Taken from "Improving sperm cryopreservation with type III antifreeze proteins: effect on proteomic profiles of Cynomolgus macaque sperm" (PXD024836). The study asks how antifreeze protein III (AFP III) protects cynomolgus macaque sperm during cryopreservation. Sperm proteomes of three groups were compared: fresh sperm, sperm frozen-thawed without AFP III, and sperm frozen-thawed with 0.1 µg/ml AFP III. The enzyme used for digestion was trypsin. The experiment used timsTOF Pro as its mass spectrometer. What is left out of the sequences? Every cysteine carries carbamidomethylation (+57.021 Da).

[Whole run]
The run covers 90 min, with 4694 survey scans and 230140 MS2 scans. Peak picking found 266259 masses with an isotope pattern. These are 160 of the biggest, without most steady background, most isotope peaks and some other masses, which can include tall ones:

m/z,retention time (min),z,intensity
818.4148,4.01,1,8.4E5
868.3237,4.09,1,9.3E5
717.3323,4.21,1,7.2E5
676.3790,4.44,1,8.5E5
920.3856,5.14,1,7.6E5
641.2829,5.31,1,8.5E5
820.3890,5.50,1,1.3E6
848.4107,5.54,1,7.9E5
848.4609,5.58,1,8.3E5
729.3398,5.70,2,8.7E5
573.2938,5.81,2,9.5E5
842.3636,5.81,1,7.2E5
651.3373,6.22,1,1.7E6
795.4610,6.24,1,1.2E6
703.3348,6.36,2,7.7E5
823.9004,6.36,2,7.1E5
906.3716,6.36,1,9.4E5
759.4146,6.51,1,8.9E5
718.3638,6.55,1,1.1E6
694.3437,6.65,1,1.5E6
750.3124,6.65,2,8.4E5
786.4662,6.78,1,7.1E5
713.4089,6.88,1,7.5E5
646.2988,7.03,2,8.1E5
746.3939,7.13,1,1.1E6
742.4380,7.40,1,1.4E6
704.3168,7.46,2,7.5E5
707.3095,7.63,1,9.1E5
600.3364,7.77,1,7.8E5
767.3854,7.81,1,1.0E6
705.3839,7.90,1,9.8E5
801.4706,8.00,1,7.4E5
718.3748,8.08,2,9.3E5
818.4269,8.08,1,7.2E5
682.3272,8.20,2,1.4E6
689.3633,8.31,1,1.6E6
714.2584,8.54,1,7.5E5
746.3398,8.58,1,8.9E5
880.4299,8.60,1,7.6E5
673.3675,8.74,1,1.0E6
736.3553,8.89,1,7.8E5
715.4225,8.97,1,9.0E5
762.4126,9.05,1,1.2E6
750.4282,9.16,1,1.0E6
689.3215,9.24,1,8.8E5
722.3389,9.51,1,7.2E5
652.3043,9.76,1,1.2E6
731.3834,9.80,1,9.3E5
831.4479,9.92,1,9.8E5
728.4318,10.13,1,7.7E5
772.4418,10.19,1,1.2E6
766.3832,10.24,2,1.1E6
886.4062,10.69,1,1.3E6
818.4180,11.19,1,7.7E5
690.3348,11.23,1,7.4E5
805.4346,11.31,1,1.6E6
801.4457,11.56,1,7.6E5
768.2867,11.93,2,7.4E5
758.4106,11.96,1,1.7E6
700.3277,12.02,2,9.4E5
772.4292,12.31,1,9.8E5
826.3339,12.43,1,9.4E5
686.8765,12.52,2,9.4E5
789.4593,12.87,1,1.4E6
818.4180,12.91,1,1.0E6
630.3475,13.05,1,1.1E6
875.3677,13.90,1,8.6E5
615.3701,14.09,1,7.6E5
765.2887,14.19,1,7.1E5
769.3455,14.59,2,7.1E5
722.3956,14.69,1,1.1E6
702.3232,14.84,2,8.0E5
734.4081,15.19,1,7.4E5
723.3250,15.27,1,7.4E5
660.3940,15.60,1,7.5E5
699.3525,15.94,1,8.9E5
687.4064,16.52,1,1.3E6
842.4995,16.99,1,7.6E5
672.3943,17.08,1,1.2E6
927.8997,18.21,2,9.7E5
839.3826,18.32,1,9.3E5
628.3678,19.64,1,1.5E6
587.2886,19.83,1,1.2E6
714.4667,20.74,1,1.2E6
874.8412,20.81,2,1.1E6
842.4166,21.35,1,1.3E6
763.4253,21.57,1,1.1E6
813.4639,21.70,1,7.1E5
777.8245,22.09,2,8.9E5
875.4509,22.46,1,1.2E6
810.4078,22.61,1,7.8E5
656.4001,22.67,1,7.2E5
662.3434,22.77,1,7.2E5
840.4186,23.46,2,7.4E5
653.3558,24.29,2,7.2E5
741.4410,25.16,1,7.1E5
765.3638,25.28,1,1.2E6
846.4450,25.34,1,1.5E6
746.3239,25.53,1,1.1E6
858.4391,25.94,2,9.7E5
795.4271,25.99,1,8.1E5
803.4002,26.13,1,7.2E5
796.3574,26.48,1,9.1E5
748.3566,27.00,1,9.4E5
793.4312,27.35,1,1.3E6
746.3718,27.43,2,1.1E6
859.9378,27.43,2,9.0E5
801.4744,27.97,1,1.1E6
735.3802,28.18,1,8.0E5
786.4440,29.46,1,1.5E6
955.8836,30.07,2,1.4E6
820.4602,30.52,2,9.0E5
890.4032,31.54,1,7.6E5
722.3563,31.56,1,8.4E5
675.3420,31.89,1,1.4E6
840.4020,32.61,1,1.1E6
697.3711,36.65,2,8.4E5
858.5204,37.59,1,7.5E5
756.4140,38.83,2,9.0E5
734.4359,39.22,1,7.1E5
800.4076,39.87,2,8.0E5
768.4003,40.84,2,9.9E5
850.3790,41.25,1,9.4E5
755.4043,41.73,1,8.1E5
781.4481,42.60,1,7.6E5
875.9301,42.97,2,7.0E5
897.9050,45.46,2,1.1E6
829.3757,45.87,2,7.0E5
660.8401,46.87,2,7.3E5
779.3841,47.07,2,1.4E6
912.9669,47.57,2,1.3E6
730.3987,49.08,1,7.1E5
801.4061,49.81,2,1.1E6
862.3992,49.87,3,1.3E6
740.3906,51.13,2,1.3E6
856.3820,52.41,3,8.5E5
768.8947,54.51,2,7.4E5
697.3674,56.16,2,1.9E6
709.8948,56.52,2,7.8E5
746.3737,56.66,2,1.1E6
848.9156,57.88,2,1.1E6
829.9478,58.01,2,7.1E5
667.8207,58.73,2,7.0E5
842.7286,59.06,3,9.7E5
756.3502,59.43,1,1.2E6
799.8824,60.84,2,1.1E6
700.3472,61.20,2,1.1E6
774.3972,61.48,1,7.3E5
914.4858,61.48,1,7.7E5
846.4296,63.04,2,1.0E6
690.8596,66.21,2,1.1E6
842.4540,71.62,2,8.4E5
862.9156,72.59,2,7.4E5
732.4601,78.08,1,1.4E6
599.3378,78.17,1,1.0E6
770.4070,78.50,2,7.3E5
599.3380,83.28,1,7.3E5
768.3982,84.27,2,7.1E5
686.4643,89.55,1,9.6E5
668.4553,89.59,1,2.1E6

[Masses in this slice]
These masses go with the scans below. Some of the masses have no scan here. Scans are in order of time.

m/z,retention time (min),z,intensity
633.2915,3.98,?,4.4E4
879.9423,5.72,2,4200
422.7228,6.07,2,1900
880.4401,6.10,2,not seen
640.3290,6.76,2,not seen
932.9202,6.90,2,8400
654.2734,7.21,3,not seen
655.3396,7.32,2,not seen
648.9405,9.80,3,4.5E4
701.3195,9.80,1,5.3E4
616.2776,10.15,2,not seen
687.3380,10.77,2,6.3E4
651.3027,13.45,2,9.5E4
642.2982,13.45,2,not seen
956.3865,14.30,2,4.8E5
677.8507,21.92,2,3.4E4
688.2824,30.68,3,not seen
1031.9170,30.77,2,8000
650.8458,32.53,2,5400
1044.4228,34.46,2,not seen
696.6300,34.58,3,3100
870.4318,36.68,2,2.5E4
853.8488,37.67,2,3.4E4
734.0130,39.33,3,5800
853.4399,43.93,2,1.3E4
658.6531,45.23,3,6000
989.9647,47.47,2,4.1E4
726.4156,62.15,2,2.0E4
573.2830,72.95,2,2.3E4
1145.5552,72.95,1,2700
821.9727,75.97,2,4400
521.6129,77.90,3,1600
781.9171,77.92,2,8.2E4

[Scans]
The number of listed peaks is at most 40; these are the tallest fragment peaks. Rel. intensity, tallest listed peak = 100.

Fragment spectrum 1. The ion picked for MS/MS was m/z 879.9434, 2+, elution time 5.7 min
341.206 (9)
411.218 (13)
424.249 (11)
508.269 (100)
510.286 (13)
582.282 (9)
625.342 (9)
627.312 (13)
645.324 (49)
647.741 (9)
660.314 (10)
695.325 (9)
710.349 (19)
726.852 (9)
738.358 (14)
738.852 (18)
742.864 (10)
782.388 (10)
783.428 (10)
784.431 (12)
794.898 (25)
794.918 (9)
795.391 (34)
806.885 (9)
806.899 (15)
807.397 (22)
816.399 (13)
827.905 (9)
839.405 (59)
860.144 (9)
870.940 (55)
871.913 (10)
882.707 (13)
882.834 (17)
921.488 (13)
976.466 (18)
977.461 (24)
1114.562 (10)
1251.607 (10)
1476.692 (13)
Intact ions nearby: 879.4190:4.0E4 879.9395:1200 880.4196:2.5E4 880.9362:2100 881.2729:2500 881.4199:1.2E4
Matched peaks: 411.218 = y3; 508.269 = y4; 645.324 = y5; 782.388 = y6; 839.405 = y7; 976.466 = y8; 738.358 = y13²⁺; 794.898 = y14²⁺; 783.428 = b8; 1114.562 = b11; 1251.607 = b12; 806.899 = b15²⁺; 627.312 = y5-H2O; 424.249 = b5-H2O; 870.940 = precursor-H2O²⁺; 807.397 = b15²⁺ isotope
Best candidate: AVIGTNNIHGHHPYTK
Estimated confidence: near certain

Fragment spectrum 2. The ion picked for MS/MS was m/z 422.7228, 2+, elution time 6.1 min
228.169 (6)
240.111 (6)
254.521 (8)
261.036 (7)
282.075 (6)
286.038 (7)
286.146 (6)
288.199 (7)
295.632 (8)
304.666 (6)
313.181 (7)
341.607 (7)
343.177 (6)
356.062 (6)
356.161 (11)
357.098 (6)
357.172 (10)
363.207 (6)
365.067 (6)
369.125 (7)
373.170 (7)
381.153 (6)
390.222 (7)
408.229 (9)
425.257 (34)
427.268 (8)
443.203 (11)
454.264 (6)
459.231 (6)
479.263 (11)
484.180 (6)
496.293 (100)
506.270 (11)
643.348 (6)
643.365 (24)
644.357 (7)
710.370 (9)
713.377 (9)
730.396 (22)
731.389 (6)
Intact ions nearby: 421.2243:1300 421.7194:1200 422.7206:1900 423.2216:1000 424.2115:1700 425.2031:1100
Matched peaks: 288.199 = y2; 425.257 = y3; 496.293 = y4; 643.365 = y5; 730.396 = y6; 408.229 = y3-NH3; 479.263 = y4-NH3; 713.377 = y6-NH3
Best candidate: NSFAHLR
Estimated confidence: near certain

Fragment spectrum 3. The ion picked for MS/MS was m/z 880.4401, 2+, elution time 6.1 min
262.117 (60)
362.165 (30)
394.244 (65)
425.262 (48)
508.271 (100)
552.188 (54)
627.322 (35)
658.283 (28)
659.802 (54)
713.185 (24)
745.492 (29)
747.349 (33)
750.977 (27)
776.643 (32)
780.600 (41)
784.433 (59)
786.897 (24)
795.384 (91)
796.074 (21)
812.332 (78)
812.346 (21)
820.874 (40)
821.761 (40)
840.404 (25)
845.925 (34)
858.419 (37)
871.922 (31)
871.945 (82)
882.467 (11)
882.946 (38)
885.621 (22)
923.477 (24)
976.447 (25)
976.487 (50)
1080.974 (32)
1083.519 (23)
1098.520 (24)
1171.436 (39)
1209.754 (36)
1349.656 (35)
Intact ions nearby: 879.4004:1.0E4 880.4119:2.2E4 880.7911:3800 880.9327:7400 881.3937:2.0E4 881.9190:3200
Matched peaks: 508.271 = y4; 659.802 = y11²⁺; 795.384 = y14²⁺; 1349.656 = b13; 627.322 = y5-H2O; 1098.520 = b11-NH3; 871.922 = precursor-NH3²⁺; 362.165 = internal PYT
Best candidate: AVIGTNN(+0.98)IHGHHPYTK
Estimated confidence: long shot
Competing matches: AVIGTN(+0.98)NIHGHHPYTK, long shot
The doubt is over which residue is modified.

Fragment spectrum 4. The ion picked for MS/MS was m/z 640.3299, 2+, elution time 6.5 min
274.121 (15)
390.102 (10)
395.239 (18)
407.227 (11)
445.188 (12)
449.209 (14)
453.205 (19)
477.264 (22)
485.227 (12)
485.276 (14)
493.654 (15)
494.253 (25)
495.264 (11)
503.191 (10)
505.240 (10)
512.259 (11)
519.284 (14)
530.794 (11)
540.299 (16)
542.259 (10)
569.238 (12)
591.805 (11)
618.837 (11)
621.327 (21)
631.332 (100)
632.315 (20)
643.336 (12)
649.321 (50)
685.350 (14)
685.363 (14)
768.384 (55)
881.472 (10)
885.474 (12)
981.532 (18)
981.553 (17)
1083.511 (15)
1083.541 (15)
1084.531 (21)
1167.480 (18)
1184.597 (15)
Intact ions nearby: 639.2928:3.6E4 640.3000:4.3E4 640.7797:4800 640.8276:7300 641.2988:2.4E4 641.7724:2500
Matched peaks: 477.264 = y5; 631.332 = y7; 768.384 = y8; 881.472 = y9; 1083.541 = y11; 591.805 = y12²⁺; 512.259 = b5; 649.321 = b6; 494.253 = b5-H2O; 621.327 = a6; 453.205 = internal DSLH; 485.227 = internal PGSATA
Best candidate: PVDSLHPGSATAK
Estimated confidence: very likely

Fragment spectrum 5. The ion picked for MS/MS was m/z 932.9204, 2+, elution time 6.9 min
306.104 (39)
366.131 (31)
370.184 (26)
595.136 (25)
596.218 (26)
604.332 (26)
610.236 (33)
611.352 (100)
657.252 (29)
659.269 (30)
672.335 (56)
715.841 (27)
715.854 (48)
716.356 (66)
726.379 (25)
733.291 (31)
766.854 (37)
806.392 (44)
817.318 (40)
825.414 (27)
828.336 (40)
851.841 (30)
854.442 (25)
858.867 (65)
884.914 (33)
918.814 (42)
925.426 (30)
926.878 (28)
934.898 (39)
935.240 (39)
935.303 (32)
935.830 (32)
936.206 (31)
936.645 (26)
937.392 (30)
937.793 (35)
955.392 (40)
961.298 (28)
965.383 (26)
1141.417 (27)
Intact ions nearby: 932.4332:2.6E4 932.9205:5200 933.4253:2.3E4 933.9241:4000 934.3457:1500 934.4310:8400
Matched peaks: 611.352 = y5; 726.379 = y6; 854.442 = y7; 672.335 = y12²⁺; 715.854 = y13²⁺; 817.318 = b8; 716.356 = y13²⁺ isotope
Best candidate: MSTDSPPTHGQDVHVTR
Estimated confidence: very likely

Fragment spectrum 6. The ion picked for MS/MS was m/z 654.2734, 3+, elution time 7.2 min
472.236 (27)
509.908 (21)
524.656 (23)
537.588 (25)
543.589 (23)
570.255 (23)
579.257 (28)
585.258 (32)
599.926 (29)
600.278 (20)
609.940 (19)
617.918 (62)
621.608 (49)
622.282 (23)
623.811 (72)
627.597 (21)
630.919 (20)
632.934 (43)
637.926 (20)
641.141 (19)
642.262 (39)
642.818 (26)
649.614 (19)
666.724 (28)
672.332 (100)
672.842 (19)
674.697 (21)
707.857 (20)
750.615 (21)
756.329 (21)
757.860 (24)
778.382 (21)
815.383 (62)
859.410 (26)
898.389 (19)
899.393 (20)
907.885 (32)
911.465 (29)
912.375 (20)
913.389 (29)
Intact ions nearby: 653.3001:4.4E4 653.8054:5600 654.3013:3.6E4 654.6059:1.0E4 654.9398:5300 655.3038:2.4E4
Matched peaks: none made
Best candidate: not identified

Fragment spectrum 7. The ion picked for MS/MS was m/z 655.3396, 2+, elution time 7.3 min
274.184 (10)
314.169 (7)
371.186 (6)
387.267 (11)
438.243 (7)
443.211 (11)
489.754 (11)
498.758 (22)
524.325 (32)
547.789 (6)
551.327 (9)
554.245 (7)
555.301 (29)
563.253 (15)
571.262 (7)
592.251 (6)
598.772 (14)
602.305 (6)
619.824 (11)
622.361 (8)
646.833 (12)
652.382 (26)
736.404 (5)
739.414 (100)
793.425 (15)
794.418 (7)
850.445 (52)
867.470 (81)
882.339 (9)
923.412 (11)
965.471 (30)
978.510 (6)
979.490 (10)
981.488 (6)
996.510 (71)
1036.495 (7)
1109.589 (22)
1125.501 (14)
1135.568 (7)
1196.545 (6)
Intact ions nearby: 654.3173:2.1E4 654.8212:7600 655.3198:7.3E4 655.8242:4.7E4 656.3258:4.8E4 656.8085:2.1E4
Matched peaks: 274.184 = y2; 387.267 = y3; 524.325 = y4; 652.382 = y5; 739.414 = y6; 867.470 = y7; 996.510 = y8; 498.758 = y8²⁺; 1109.589 = y9; 555.301 = y9²⁺; 619.824 = y10²⁺; 314.169 = b3; 443.211 = b4; 571.262 = b5; 923.412 = b8; 1036.495 = b9; 1135.568 = b10; 850.445 = y7-NH3; 978.510 = y8-H2O; 979.490 = y8-NH3; 489.754 = y8-H2O²⁺; 554.245 = b5-NH3; 371.186 = internal IEQ
Best candidate: AEIEQSQHIVR
Estimated confidence: near certain

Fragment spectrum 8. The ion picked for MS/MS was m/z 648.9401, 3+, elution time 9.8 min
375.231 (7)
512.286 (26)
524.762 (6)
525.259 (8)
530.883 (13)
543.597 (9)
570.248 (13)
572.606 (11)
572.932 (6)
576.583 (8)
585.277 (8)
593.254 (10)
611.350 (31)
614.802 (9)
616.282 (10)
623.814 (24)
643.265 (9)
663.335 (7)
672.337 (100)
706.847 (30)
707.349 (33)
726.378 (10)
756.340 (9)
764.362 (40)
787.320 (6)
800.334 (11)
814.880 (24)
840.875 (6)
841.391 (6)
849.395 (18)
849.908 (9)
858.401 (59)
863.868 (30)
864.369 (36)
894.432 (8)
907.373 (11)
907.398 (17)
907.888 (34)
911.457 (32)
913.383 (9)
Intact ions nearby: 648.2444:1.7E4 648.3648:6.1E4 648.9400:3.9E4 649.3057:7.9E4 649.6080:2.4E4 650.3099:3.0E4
Against scan 5, this peptide measures about 79.97 Da heavier. Recurring here: that scan's y5, y6 and y12²⁺.
Matched peaks: 375.231 = y3; 512.286 = y4; 611.350 = y5; 726.378 = y6; 911.457 = y8; 524.762 = y9²⁺; 623.814 = y11²⁺; 672.337 = y12²⁺; 863.868 = y15²⁺; 907.398 = y16²⁺; 894.432 = y8-NH3; 614.802 = y11-H2O²⁺; 663.335 = y12-H2O²⁺; 706.847 = y13-H3PO4²⁺; 764.362 = y14-H3PO4²⁺; 814.880 = y15-H3PO4²⁺; 858.401 = y16-H3PO4²⁺; 616.282 = precursor-H3PO4³⁺; 643.265 = precursor-NH3³⁺; 707.349 = y13-H3PO4²⁺ isotope; 864.369 = y15²⁺ isotope
Best candidate: MSTDS(+79.97)PPTHGQDVHVTR
Estimated confidence: near certain

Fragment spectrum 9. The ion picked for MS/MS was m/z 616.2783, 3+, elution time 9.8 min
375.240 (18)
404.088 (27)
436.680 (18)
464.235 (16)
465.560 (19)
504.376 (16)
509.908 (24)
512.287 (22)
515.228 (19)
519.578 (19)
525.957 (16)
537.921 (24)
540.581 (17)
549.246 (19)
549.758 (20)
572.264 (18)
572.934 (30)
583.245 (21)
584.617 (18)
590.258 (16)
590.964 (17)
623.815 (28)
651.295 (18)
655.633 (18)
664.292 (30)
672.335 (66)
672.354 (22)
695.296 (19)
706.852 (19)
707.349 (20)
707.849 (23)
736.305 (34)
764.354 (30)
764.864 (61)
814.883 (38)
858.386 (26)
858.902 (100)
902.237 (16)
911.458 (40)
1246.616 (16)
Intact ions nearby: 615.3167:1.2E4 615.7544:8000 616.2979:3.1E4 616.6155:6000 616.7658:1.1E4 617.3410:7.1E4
Compared with scan 8, this peptide measures about 97.99 Da lighter. Recurring here: scan 8's y4, y8, y11²⁺ and y12²⁺. Shifted by that mass, divided by the ion's charge: scan 8's y15²⁺ to 814.883, y16²⁺ to 858.386.
Matched peaks: 512.287 = y4; 911.458 = y8; 1246.616 = y11; 623.815 = y11²⁺; 672.335 = y12²⁺; 706.852 = y13²⁺; 764.354 = y14²⁺; 509.908 = y14³⁺; 814.883 = y15²⁺; 858.386 = y16²⁺; 707.349 = y13²⁺ isotope; 707.849 = y13²⁺ 2nd isotope
Best candidate: MSTDS(-18.01)PPTHGQDVHVTR
Estimated confidence: very likely
Competing matches: MSTD(-18.01)SPPTHGQDVHVTR, long shot
The doubt is over which residue is modified.

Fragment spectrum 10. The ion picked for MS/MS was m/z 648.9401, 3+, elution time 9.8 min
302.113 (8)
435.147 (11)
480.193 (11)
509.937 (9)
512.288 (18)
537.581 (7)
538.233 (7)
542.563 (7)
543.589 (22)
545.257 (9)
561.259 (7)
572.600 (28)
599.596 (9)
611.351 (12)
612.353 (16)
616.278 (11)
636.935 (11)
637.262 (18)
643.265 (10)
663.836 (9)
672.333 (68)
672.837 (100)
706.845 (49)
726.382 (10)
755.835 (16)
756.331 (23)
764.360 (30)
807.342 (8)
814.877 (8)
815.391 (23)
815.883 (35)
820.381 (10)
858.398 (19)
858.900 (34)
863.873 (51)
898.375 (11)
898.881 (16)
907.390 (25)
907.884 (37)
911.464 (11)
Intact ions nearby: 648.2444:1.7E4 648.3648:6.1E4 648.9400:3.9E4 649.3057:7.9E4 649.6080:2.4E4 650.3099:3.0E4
Same precursor as scan 8 and at about the same time. Shared peaks include scan 8's y4, y5, y6, y8, y12²⁺, y15²⁺ and y16²⁺.
Matched peaks: 512.288 = y4; 611.351 = y5; 726.382 = y6; 911.464 = y8; 672.333 = y12²⁺; 755.835 = y13²⁺; 542.563 = y14³⁺; 863.873 = y15²⁺; 907.390 = y16²⁺; 435.147 = b4; 663.836 = y12-NH3²⁺; 706.845 = y13-H3PO4²⁺; 764.360 = y14-H3PO4²⁺; 814.877 = y15-H3PO4²⁺; 858.398 = y16-H3PO4²⁺; 898.375 = y16-H2O²⁺; 898.881 = y16-NH3²⁺; 302.113 = b3-H2O; 616.278 = precursor-H3PO4³⁺; 643.265 = precursor-NH3³⁺; 672.837 = y12²⁺ isotope; 756.331 = y13²⁺ isotope; 858.900 = y16-H3PO4²⁺ isotope; 907.884 = y16²⁺ isotope
Best candidate: MSTDS(+79.97)PPTHGQDVHVTR
Estimated confidence: near certain

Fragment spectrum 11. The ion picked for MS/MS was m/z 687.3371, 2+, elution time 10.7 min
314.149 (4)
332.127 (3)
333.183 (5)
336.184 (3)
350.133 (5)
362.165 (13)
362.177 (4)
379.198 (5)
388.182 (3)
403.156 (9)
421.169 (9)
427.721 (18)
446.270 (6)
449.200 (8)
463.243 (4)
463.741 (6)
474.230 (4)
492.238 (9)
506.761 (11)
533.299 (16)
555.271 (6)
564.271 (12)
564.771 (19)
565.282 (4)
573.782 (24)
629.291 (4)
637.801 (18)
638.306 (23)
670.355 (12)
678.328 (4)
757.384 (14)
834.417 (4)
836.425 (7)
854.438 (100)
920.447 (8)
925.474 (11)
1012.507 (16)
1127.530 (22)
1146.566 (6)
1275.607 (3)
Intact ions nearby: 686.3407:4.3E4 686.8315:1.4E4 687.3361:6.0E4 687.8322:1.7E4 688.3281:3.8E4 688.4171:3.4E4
Matched peaks: 333.183 = y3; 446.270 = y4; 533.299 = y5; 670.355 = y6; 757.384 = y7; 379.198 = y7²⁺; 854.438 = y8; 427.721 = y8²⁺; 925.474 = y9; 463.243 = y9²⁺; 1012.507 = y10; 506.761 = y10²⁺; 1127.530 = y11; 564.271 = y11²⁺; 637.801 = y12²⁺; 362.165 = b3; 449.200 = b4; 564.771 = b11²⁺; 836.425 = y8-H2O; 555.271 = y11-H2O²⁺; 629.291 = y12-NH3²⁺; 678.328 = precursor-H2O²⁺; 350.133 = internal FDS; 421.169 = internal FDSA; 638.306 = y12²⁺ isotope
Best candidate: VFDSAPSHSISAR
Estimated confidence: near certain

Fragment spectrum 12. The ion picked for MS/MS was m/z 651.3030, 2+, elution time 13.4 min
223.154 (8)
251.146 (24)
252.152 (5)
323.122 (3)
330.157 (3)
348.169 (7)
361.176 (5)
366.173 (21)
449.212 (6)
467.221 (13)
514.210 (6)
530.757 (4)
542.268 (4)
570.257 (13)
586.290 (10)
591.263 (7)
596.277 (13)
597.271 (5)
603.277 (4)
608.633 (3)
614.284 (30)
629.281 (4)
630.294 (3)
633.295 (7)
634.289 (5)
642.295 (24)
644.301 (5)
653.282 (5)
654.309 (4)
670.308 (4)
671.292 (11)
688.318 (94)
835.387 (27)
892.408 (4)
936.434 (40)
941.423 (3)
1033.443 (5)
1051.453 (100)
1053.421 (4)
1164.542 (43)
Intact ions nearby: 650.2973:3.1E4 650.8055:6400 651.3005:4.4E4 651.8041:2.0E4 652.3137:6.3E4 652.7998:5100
Matched peaks: 361.176 = y3; 591.263 = y5; 688.318 = y6; 835.387 = y7; 936.434 = y8; 1051.453 = y9; 1164.542 = y10; 251.146 = b2; 366.173 = b3; 467.221 = b4; 614.284 = b5; 941.423 = b8; 670.308 = y6-H2O; 671.292 = y6-NH3; 1033.443 = y9-H2O; 348.169 = b3-H2O; 449.212 = b4-H2O; 596.277 = b5-H2O; 223.154 = a2; 586.290 = a5; 642.295 = precursor-H2O²⁺; 514.210 = internal PTEAD
Best candidate: HLDTFPTEADR
Estimated confidence: near certain

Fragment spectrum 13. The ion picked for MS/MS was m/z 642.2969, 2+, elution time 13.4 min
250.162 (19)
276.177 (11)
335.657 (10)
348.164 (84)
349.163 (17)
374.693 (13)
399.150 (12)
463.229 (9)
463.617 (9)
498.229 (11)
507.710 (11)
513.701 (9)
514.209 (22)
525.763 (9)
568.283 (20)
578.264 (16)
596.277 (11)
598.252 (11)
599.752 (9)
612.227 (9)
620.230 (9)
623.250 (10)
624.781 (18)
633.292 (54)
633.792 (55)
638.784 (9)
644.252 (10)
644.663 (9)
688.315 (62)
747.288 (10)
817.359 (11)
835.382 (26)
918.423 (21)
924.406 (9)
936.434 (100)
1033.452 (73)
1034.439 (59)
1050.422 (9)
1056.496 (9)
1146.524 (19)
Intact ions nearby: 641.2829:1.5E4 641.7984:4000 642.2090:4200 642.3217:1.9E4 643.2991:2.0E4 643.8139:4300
Relative to scan 12, this peptide measures about 18.01 Da lighter. The peaks in common include that scan's y6, y7 and y8. Shifted by that mass: scan 12's b3 to 348.164, b5 to 596.277, y9 to 1033.452, y10 to 1146.524.
Matched peaks: 688.315 = y6; 835.382 = y7; 936.434 = y8; 1033.452 = y9; 1146.524 = y10; 348.164 = b3; 596.277 = b5; 335.657 = y6-H2O²⁺; 918.423 = y8-H2O; 578.264 = b5-H2O; 568.283 = a5; 633.292 = precursor-H2O²⁺; 633.792 = precursor-NH3²⁺; 514.209 = internal PTEAD
Best candidate: HLD(-18.01)TFPTEADR
Estimated confidence: likely
Competing matches: HLDT(-18.01)FPTEADR, long shot
The doubt is over which residue is modified.

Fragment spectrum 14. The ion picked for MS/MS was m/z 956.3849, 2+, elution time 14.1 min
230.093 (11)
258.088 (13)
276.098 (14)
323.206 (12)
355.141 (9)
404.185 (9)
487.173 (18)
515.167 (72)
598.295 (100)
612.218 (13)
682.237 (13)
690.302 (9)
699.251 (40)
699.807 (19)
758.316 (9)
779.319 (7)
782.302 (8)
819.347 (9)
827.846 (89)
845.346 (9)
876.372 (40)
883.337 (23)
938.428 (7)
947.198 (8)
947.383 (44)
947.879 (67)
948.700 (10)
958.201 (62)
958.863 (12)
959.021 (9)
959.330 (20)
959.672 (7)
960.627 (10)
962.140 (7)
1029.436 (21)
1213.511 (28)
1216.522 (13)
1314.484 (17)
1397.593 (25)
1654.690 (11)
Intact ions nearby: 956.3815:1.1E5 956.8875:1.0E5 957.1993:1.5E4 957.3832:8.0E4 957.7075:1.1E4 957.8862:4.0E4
Matched peaks: 276.098 = y2; 404.185 = y3; 598.295 = y5; 758.316 = y6; 845.346 = y7; 1029.436 = y9; 1213.511 = y11; 1397.593 = y13; 779.319 = y14²⁺; 1654.690 = y15; 827.846 = y15²⁺; 876.372 = y16²⁺; 258.088 = b2; 355.141 = b3; 515.167 = b4; 612.218 = b5; 699.251 = b6; 883.337 = b8; 1314.484 = b12; 690.302 = y13-H2O²⁺; 230.093 = a2; 487.173 = a4; 947.383 = precursor-H2O²⁺; 947.879 = precursor-NH3²⁺; 323.206 = internal PPK
Best candidate: CPPCPSPSPSSCPPKPC
Estimated confidence: near certain

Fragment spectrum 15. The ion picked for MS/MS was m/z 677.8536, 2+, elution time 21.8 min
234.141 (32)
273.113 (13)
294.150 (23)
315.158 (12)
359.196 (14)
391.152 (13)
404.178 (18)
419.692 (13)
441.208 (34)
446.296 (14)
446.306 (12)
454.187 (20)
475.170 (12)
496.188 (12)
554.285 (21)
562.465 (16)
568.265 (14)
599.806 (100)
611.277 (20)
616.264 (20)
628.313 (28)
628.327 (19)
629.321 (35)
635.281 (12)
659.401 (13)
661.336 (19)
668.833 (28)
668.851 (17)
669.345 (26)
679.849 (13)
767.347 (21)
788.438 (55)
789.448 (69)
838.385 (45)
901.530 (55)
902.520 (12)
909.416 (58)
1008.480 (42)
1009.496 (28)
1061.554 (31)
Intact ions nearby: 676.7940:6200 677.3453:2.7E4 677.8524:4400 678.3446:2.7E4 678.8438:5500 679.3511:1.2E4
Matched peaks: 234.141 = y2; 446.296 = y4; 659.401 = y7; 788.438 = y8; 901.530 = y9; 1061.554 = y10; 599.806 = y11²⁺; 628.327 = y12²⁺; 294.150 = b3; 454.187 = b4; 767.347 = b7; 838.385 = b8; 419.692 = b8²⁺; 909.416 = b9; 1008.480 = b10; 668.851 = precursor-H2O²⁺; 669.345 = precursor-NH3²⁺
Best candidate: VGHCLEAAAVLSK
Estimated confidence: near certain

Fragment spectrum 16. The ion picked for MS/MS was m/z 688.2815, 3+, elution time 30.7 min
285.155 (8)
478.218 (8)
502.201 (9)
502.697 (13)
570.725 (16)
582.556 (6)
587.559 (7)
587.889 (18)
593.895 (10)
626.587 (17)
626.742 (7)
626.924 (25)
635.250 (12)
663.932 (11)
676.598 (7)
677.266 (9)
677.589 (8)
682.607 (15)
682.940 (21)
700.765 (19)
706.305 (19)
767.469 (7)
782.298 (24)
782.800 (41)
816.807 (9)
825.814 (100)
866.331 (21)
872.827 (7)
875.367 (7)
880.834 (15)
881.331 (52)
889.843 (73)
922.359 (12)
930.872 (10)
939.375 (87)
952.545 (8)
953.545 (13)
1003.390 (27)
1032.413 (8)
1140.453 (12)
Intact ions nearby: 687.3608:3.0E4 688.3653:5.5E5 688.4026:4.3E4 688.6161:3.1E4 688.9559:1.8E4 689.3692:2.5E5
Matched peaks: 478.218 = y4; 706.305 = y6; 866.331 = y7; 1003.390 = y8; 502.201 = y8²⁺; 1140.453 = y9; 570.725 = y9²⁺; 635.250 = y10²⁺; 700.765 = y11²⁺; 782.298 = y12²⁺; 825.814 = y13²⁺; 889.843 = y14²⁺; 939.375 = y15²⁺; 626.587 = y15³⁺; 285.155 = b3; 626.742 = y10-NH3²⁺; 816.807 = y13-H2O²⁺; 880.834 = y14-H2O²⁺; 881.331 = y14-NH3²⁺; 930.872 = y15-NH3²⁺; 682.607 = precursor-NH3³⁺; 626.924 = y15³⁺ isotope; 682.940 = precursor-NH3³⁺ isotope; 782.800 = y12²⁺ isotope
Best candidate: GQVQSYMEHHCNNSTDR
Estimated confidence: near certain

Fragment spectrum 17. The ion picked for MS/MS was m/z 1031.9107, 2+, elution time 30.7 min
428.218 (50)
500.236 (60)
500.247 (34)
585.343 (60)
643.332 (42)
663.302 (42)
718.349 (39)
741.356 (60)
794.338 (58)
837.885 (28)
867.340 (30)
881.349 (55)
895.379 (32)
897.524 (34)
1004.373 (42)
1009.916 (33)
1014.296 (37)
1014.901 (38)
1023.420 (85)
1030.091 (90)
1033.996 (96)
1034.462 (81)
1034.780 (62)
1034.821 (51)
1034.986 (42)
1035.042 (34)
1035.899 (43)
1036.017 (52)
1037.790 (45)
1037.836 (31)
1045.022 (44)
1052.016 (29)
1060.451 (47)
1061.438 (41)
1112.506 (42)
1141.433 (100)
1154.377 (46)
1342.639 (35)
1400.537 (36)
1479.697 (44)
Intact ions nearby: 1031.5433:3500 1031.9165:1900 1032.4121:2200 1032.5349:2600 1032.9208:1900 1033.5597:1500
Matched peaks: 1400.537 = y11; 500.247 = b5; 663.302 = b6; 794.338 = b7; 1060.451 = b9; 881.349 = y14-NH3²⁺; 1023.420 = precursor-NH3²⁺
Best candidate: GQVQSYMEHHCNNSTDR
Estimated confidence: long shot

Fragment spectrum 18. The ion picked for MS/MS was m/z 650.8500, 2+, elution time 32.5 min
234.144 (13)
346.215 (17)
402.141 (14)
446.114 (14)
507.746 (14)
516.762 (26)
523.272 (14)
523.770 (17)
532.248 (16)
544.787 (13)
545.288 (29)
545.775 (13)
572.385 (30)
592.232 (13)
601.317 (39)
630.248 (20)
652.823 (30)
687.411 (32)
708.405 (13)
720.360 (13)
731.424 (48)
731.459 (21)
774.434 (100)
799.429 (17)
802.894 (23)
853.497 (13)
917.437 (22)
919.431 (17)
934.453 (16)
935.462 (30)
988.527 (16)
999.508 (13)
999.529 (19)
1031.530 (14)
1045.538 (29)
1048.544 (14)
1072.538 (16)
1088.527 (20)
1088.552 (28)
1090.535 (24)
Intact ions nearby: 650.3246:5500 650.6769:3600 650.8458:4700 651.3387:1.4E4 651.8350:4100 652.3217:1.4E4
Matched peaks: 346.215 = y2; 572.385 = y4; 687.411 = y5; 774.434 = y6; 1031.530 = y8; 1088.552 = y9; 544.787 = y9²⁺; 601.317 = y10²⁺; 917.437 = y7-NH3; 507.746 = y8-NH3²⁺; 402.141 = internal GPCS
Best candidate: VLGPCSDILK(+43.01)R
Estimated confidence: very likely

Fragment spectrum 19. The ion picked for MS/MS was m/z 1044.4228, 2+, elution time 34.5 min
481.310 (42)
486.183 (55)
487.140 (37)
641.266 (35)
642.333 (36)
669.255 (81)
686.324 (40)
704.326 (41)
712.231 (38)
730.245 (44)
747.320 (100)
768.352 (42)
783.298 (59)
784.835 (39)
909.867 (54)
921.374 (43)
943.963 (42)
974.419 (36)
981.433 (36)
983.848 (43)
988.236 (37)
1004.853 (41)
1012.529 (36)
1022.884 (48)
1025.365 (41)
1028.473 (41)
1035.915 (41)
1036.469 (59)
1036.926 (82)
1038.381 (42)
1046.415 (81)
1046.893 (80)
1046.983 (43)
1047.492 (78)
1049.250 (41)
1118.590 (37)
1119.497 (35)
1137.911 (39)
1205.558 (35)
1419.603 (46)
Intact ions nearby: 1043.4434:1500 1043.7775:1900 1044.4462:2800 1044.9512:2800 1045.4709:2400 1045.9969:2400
Matched peaks: 747.320 = y5; 1419.603 = y11; 669.255 = b5; 783.298 = b6; 641.266 = a5; 1035.915 = precursor-NH3²⁺
Best candidate: SWEEHNTPLSCPECWR
Estimated confidence: toss-up

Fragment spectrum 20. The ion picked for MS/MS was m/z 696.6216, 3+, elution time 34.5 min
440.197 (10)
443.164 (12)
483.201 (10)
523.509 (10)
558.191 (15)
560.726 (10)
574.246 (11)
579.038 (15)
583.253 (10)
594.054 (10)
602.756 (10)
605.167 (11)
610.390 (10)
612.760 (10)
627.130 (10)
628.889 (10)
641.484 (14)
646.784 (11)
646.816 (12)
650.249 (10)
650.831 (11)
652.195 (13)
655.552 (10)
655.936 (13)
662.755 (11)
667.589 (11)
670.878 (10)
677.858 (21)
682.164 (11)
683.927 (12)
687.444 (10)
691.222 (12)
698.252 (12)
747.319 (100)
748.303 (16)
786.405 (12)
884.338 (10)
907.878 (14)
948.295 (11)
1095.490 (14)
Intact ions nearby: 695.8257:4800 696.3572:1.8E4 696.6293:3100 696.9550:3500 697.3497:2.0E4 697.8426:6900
Matched peaks: 747.319 = y5; 602.756 = y9²⁺; 907.878 = y14²⁺; 884.338 = b7; 662.755 = b11-NH3²⁺
Best candidate: SWEEHNTPLSCPECWR
Estimated confidence: toss-up

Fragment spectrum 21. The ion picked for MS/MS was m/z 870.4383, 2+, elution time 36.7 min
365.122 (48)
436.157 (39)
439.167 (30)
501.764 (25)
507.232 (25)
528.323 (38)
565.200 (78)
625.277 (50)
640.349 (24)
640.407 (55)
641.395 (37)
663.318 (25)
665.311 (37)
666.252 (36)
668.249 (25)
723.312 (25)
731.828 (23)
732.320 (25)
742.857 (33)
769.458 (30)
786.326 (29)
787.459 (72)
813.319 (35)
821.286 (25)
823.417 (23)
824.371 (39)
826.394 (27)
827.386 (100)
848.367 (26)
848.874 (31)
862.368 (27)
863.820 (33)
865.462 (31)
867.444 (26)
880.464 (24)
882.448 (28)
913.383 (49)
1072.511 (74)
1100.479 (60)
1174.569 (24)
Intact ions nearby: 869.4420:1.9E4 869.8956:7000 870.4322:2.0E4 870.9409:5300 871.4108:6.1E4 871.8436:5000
Matched peaks: 625.277 = y5; 824.371 = y7; 1100.479 = y9; 787.459 = b7; 769.458 = b7-H2O
Best candidate: KVDAIIFEAQDAEYK
Estimated confidence: very likely

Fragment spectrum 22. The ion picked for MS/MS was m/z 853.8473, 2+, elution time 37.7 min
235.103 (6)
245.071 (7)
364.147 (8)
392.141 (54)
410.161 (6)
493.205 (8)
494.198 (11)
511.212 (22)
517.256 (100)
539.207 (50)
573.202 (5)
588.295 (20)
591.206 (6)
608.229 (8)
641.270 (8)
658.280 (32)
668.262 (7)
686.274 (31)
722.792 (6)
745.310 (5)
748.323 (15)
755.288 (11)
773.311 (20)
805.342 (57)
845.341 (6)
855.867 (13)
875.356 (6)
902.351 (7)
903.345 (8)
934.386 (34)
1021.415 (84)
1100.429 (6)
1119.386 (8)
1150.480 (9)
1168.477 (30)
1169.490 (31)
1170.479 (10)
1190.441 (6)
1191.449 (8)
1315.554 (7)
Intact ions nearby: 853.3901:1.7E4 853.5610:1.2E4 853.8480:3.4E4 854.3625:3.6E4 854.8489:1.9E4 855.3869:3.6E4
Matched peaks: 517.256 = y5; 588.295 = y6; 748.323 = y7; 805.342 = y8; 934.386 = y9; 1021.415 = y10; 511.212 = y10²⁺; 1168.477 = y11; 1315.554 = y12; 658.280 = y12²⁺; 722.792 = y13²⁺; 392.141 = b3; 539.207 = b4; 686.274 = b5; 773.311 = b6; 902.351 = b7; 1119.386 = b9; 1190.441 = b10; 1150.480 = y11-H2O; 668.262 = b5-H2O; 755.288 = b6-H2O; 235.103 = a2; 364.147 = a3; 745.310 = a6; 845.341 = precursor-NH3²⁺; 1169.490 = y11 isotope; 1191.449 = b10 isotope
Best candidate: FDEFFSEGCAPGSEK
Estimated confidence: near certain

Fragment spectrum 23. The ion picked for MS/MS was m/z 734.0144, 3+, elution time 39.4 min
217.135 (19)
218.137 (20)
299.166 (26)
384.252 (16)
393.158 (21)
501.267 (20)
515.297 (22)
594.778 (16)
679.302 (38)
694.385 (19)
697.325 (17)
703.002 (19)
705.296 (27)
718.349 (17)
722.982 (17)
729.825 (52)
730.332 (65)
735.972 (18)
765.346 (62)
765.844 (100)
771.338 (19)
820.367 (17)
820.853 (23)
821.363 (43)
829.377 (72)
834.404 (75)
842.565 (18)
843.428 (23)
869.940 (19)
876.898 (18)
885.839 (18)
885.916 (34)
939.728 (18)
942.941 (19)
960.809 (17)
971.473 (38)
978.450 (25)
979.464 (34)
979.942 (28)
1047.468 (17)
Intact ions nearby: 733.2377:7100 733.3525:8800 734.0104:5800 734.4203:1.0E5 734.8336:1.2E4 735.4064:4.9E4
Matched peaks: 501.267 = y5; 834.404 = y8; 971.473 = y9; 679.302 = y13²⁺; 729.825 = y14²⁺; 765.346 = y15²⁺; 829.377 = y16²⁺; 942.941 = y18²⁺; 978.450 = y19²⁺; 843.428 = b8; 885.916 = b17²⁺; 820.367 = y16-H2O²⁺; 820.853 = y16-NH3²⁺; 876.898 = b17-H2O²⁺; 217.135 = a2; 299.166 = internal LAN; 730.332 = y14²⁺ isotope; 765.844 = y15²⁺ isotope
Best candidate: MLANLQATGDDVHGFEAPGTR
Estimated confidence: very likely

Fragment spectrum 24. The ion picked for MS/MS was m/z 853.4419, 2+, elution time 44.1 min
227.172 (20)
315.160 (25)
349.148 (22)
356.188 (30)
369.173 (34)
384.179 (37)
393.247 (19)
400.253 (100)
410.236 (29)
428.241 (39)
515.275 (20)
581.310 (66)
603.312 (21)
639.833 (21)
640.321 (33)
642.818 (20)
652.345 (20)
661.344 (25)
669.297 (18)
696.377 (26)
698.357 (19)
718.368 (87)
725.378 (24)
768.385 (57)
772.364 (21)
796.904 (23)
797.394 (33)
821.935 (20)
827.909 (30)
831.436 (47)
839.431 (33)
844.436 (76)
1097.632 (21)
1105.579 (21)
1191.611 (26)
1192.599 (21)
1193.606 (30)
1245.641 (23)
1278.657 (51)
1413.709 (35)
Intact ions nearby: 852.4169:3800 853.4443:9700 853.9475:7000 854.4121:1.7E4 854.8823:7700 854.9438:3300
Matched peaks: 393.247 = y3; 581.310 = y5; 718.368 = y6; 831.436 = y7; 1191.611 = y11; 1278.657 = y12; 639.833 = y12²⁺; 696.377 = y13²⁺; 768.385 = y15²⁺; 796.904 = y16²⁺; 315.160 = b4; 428.241 = b5; 515.275 = b6; 410.236 = b5-H2O; 400.253 = a5; 844.436 = precursor-H2O²⁺
Best candidate: LGSGISSSSVLHGMVFK
Estimated confidence: near certain

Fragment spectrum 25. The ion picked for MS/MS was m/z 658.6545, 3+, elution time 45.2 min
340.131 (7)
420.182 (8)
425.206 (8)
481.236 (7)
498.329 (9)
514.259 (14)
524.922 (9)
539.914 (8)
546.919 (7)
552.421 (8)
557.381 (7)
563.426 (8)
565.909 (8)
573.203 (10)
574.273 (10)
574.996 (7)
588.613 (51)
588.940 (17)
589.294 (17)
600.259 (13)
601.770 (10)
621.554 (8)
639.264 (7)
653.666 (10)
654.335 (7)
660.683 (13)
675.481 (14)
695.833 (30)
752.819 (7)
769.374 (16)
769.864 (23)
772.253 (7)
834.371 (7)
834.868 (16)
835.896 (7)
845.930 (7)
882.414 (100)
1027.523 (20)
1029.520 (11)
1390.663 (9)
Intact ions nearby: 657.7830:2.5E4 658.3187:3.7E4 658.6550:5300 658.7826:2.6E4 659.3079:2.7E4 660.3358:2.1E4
Matched peaks: 514.259 = y8²⁺; 1390.663 = y11; 695.833 = y11²⁺; 769.374 = y12²⁺; 882.414 = y14²⁺; 588.613 = y14³⁺; 574.273 = y9-NH3²⁺; 600.259 = internal PEFPE
Best candidate: PLPEFPEHPFQEEHLK
Estimated confidence: very likely

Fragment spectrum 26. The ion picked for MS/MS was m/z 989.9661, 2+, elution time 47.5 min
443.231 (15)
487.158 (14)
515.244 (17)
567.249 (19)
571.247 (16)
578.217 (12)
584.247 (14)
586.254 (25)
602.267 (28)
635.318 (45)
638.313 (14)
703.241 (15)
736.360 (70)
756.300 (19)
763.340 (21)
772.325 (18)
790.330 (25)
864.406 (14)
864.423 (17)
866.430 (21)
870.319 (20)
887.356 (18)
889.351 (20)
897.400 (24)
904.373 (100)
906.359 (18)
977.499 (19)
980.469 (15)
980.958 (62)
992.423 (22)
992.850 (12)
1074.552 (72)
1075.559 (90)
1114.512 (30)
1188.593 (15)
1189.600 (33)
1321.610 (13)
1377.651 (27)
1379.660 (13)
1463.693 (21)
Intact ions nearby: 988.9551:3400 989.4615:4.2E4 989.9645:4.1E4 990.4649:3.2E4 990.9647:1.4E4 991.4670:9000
Matched peaks: none made
Best candidate: no confident match

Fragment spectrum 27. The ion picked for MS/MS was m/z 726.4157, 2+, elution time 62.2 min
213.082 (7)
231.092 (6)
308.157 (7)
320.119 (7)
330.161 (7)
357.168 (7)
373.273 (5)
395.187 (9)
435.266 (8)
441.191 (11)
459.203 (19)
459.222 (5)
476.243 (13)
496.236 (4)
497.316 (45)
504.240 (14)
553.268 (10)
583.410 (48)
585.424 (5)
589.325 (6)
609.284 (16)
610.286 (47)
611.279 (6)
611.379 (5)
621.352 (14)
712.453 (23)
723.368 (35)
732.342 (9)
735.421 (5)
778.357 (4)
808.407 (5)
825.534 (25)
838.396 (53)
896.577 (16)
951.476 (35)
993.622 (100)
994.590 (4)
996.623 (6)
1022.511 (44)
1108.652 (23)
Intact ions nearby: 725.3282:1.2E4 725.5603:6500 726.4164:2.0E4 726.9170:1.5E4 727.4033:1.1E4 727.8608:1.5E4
Matched peaks: 373.273 = y3; 583.410 = y5; 712.453 = y6; 825.534 = y7; 896.577 = y8; 993.622 = y9; 497.316 = y9²⁺; 1108.652 = y10; 611.379 = y11²⁺; 231.092 = b2; 459.203 = b4; 213.082 = b2-H2O; 441.191 = b4-H2O; 609.284 = b6-H2O; 330.161 = internal TLD; 621.352 = internal PALEPI
Best candidate: ETLDPALEPILLK
Estimated confidence: near certain

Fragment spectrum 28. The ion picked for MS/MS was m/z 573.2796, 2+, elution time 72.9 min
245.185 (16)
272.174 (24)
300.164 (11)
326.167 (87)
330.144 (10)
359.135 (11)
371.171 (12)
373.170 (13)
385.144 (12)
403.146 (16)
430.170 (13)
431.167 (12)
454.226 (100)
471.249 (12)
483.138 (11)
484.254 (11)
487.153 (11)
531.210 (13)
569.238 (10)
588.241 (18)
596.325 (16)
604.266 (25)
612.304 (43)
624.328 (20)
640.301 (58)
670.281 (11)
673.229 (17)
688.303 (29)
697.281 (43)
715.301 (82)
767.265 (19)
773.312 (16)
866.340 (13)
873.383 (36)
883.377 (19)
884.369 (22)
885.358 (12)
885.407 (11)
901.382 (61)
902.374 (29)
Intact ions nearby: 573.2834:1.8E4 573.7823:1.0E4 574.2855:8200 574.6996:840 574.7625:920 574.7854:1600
Matched peaks: 245.185 = y2; 359.135 = b3; 715.301 = b6; 901.382 = b7; 569.238 = b5-H2O; 883.377 = b7-H2O; 884.369 = b7-NH3; 430.170 = internal DQW; 454.226 = internal PIDQ
Best candidate: TCPIDQWIL
Estimated confidence: very likely

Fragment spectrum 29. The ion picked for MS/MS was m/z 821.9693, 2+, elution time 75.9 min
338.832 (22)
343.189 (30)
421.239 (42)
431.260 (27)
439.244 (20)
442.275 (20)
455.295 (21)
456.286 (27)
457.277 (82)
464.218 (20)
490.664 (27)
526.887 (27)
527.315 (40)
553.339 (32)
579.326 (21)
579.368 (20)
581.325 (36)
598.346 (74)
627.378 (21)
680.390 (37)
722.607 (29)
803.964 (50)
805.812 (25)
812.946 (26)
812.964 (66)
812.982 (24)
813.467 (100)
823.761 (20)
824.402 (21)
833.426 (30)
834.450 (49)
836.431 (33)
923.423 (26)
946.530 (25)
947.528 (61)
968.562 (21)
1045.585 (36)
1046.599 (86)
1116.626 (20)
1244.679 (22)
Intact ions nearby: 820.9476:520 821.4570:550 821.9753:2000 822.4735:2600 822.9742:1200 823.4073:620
Matched peaks: 442.275 = y4; 946.530 = y8; 1045.585 = y9; 1116.626 = y10; 456.286 = b4; 527.315 = b5; 598.346 = b6; 439.244 = b4-NH3; 581.325 = b6-NH3; 680.390 = b7-NH3; 812.982 = precursor-H2O²⁺; 813.467 = precursor-NH3²⁺
Best candidate: QILTAAVLYDIGLPR
Estimated confidence: very likely

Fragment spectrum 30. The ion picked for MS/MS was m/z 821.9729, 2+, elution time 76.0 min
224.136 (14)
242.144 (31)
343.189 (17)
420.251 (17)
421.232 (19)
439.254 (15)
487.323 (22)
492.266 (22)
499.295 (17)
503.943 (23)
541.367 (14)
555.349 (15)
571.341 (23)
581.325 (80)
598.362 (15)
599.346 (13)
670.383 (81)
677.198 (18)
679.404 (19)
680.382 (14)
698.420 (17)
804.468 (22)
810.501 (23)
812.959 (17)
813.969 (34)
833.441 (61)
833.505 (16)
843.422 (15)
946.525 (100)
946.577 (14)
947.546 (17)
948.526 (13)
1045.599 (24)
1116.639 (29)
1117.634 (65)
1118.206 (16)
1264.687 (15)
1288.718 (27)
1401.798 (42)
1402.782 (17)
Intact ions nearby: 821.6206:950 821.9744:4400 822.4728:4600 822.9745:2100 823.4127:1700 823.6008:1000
Same precursor as scan 29 and at about the same time. Shared peaks include that scan's y8, y9 and y10.
Matched peaks: 555.349 = y5; 670.383 = y6; 833.441 = y7; 946.525 = y8; 1045.599 = y9; 1116.639 = y10; 1288.718 = y12; 1401.798 = y13; 242.144 = b2; 598.362 = b6; 810.501 = b8; 224.136 = b2-H2O; 439.254 = b4-NH3; 581.325 = b6-NH3; 679.404 = b7-H2O; 680.382 = b7-NH3; 812.959 = precursor-H2O²⁺
Best candidate: QILTAAVLYDIGLPR
Estimated confidence: near certain

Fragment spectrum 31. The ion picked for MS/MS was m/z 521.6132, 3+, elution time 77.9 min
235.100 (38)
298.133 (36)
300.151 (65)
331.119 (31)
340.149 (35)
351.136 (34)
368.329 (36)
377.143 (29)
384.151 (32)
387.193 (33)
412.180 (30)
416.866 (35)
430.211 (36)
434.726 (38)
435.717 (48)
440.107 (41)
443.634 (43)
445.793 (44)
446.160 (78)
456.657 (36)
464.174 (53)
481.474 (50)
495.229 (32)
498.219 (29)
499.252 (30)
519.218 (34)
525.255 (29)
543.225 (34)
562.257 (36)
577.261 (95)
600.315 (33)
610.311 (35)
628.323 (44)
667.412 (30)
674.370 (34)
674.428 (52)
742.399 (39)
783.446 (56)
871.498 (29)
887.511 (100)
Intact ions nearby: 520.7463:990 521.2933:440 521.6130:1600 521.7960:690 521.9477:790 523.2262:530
Matched peaks: 887.511 = y8; 464.174 = b4; 577.261 = b5; 783.446 = y7-NH3; 446.160 = b4-H2O
Best candidate: DFSNLVSQDIALLK
Estimated confidence: toss-up

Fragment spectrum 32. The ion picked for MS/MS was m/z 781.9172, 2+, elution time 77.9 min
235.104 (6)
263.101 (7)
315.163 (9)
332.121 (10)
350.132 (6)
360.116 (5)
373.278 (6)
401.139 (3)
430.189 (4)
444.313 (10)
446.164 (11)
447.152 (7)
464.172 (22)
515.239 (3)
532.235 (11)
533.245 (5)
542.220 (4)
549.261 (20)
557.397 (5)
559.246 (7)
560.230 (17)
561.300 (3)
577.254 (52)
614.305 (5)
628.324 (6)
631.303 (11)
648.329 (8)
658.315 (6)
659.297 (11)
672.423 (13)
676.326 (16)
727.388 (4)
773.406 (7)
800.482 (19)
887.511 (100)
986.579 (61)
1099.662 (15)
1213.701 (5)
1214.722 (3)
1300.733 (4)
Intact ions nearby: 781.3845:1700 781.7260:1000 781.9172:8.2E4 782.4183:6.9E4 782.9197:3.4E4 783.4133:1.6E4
Matched peaks: 373.278 = y3; 444.313 = y4; 557.397 = y5; 672.423 = y6; 800.482 = y7; 887.511 = y8; 986.579 = y9; 1099.662 = y10; 1213.701 = y11; 1300.733 = y12; 263.101 = b2; 350.132 = b3; 464.172 = b4; 577.254 = b5; 676.326 = b6; 332.121 = b3-H2O; 446.164 = b4-H2O; 447.152 = b4-NH3; 559.246 = b5-H2O; 560.230 = b5-NH3; 658.315 = b6-H2O; 659.297 = b6-NH3; 235.104 = a2; 549.261 = a5; 648.329 = a6; 773.406 = precursor-NH3²⁺; 315.163 = internal SNL; 430.189 = internal VSQD
Best candidate: DFSNLVSQDIALLK
Estimated confidence: near certain

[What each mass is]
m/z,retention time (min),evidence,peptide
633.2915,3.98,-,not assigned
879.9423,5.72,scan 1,AVIGTNNIHGHHPYTK
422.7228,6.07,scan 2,NSFAHLR
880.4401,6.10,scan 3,AVIGTNN(+0.98)IHGHHPYTK (only a guess)
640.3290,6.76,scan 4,PVDSLHPGSATAK
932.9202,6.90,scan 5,MSTDSPPTHGQDVHVTR
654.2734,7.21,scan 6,not assigned
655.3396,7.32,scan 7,AEIEQSQHIVR
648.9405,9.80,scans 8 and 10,MSTDS(+79.97)PPTHGQDVHVTR
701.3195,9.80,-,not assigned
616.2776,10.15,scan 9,MSTDS(-18.01)PPTHGQDVHVTR (site uncertain)
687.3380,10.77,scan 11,VFDSAPSHSISAR
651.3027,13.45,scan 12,HLDTFPTEADR
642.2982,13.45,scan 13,HLD(-18.01)TFPTEADR (site uncertain)
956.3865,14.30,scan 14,CPPCPSPSPSSCPPKPC
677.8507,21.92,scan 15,VGHCLEAAAVLSK
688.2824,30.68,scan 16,GQVQSYMEHHCNNSTDR
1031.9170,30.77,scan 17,GQVQSYMEHHCNNSTDR (only a guess)
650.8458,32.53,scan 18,VLGPCSDILK(+43.01)R
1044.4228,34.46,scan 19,SWEEHNTPLSCPECWR (uncertain)
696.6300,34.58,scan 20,SWEEHNTPLSCPECWR (uncertain)
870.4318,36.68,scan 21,KVDAIIFEAQDAEYK
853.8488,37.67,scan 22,FDEFFSEGCAPGSEK
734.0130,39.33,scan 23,MLANLQATGDDVHGFEAPGTR
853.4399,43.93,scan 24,LGSGISSSSVLHGMVFK
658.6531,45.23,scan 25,PLPEFPEHPFQEEHLK
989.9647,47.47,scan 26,not assigned
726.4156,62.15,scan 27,ETLDPALEPILLK
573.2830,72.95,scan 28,TCPIDQWIL
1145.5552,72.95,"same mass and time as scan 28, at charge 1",TCPIDQWIL
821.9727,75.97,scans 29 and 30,QILTAAVLYDIGLPR
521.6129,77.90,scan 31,DFSNLVSQDIALLK (uncertain)
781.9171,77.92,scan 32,DFSNLVSQDIALLK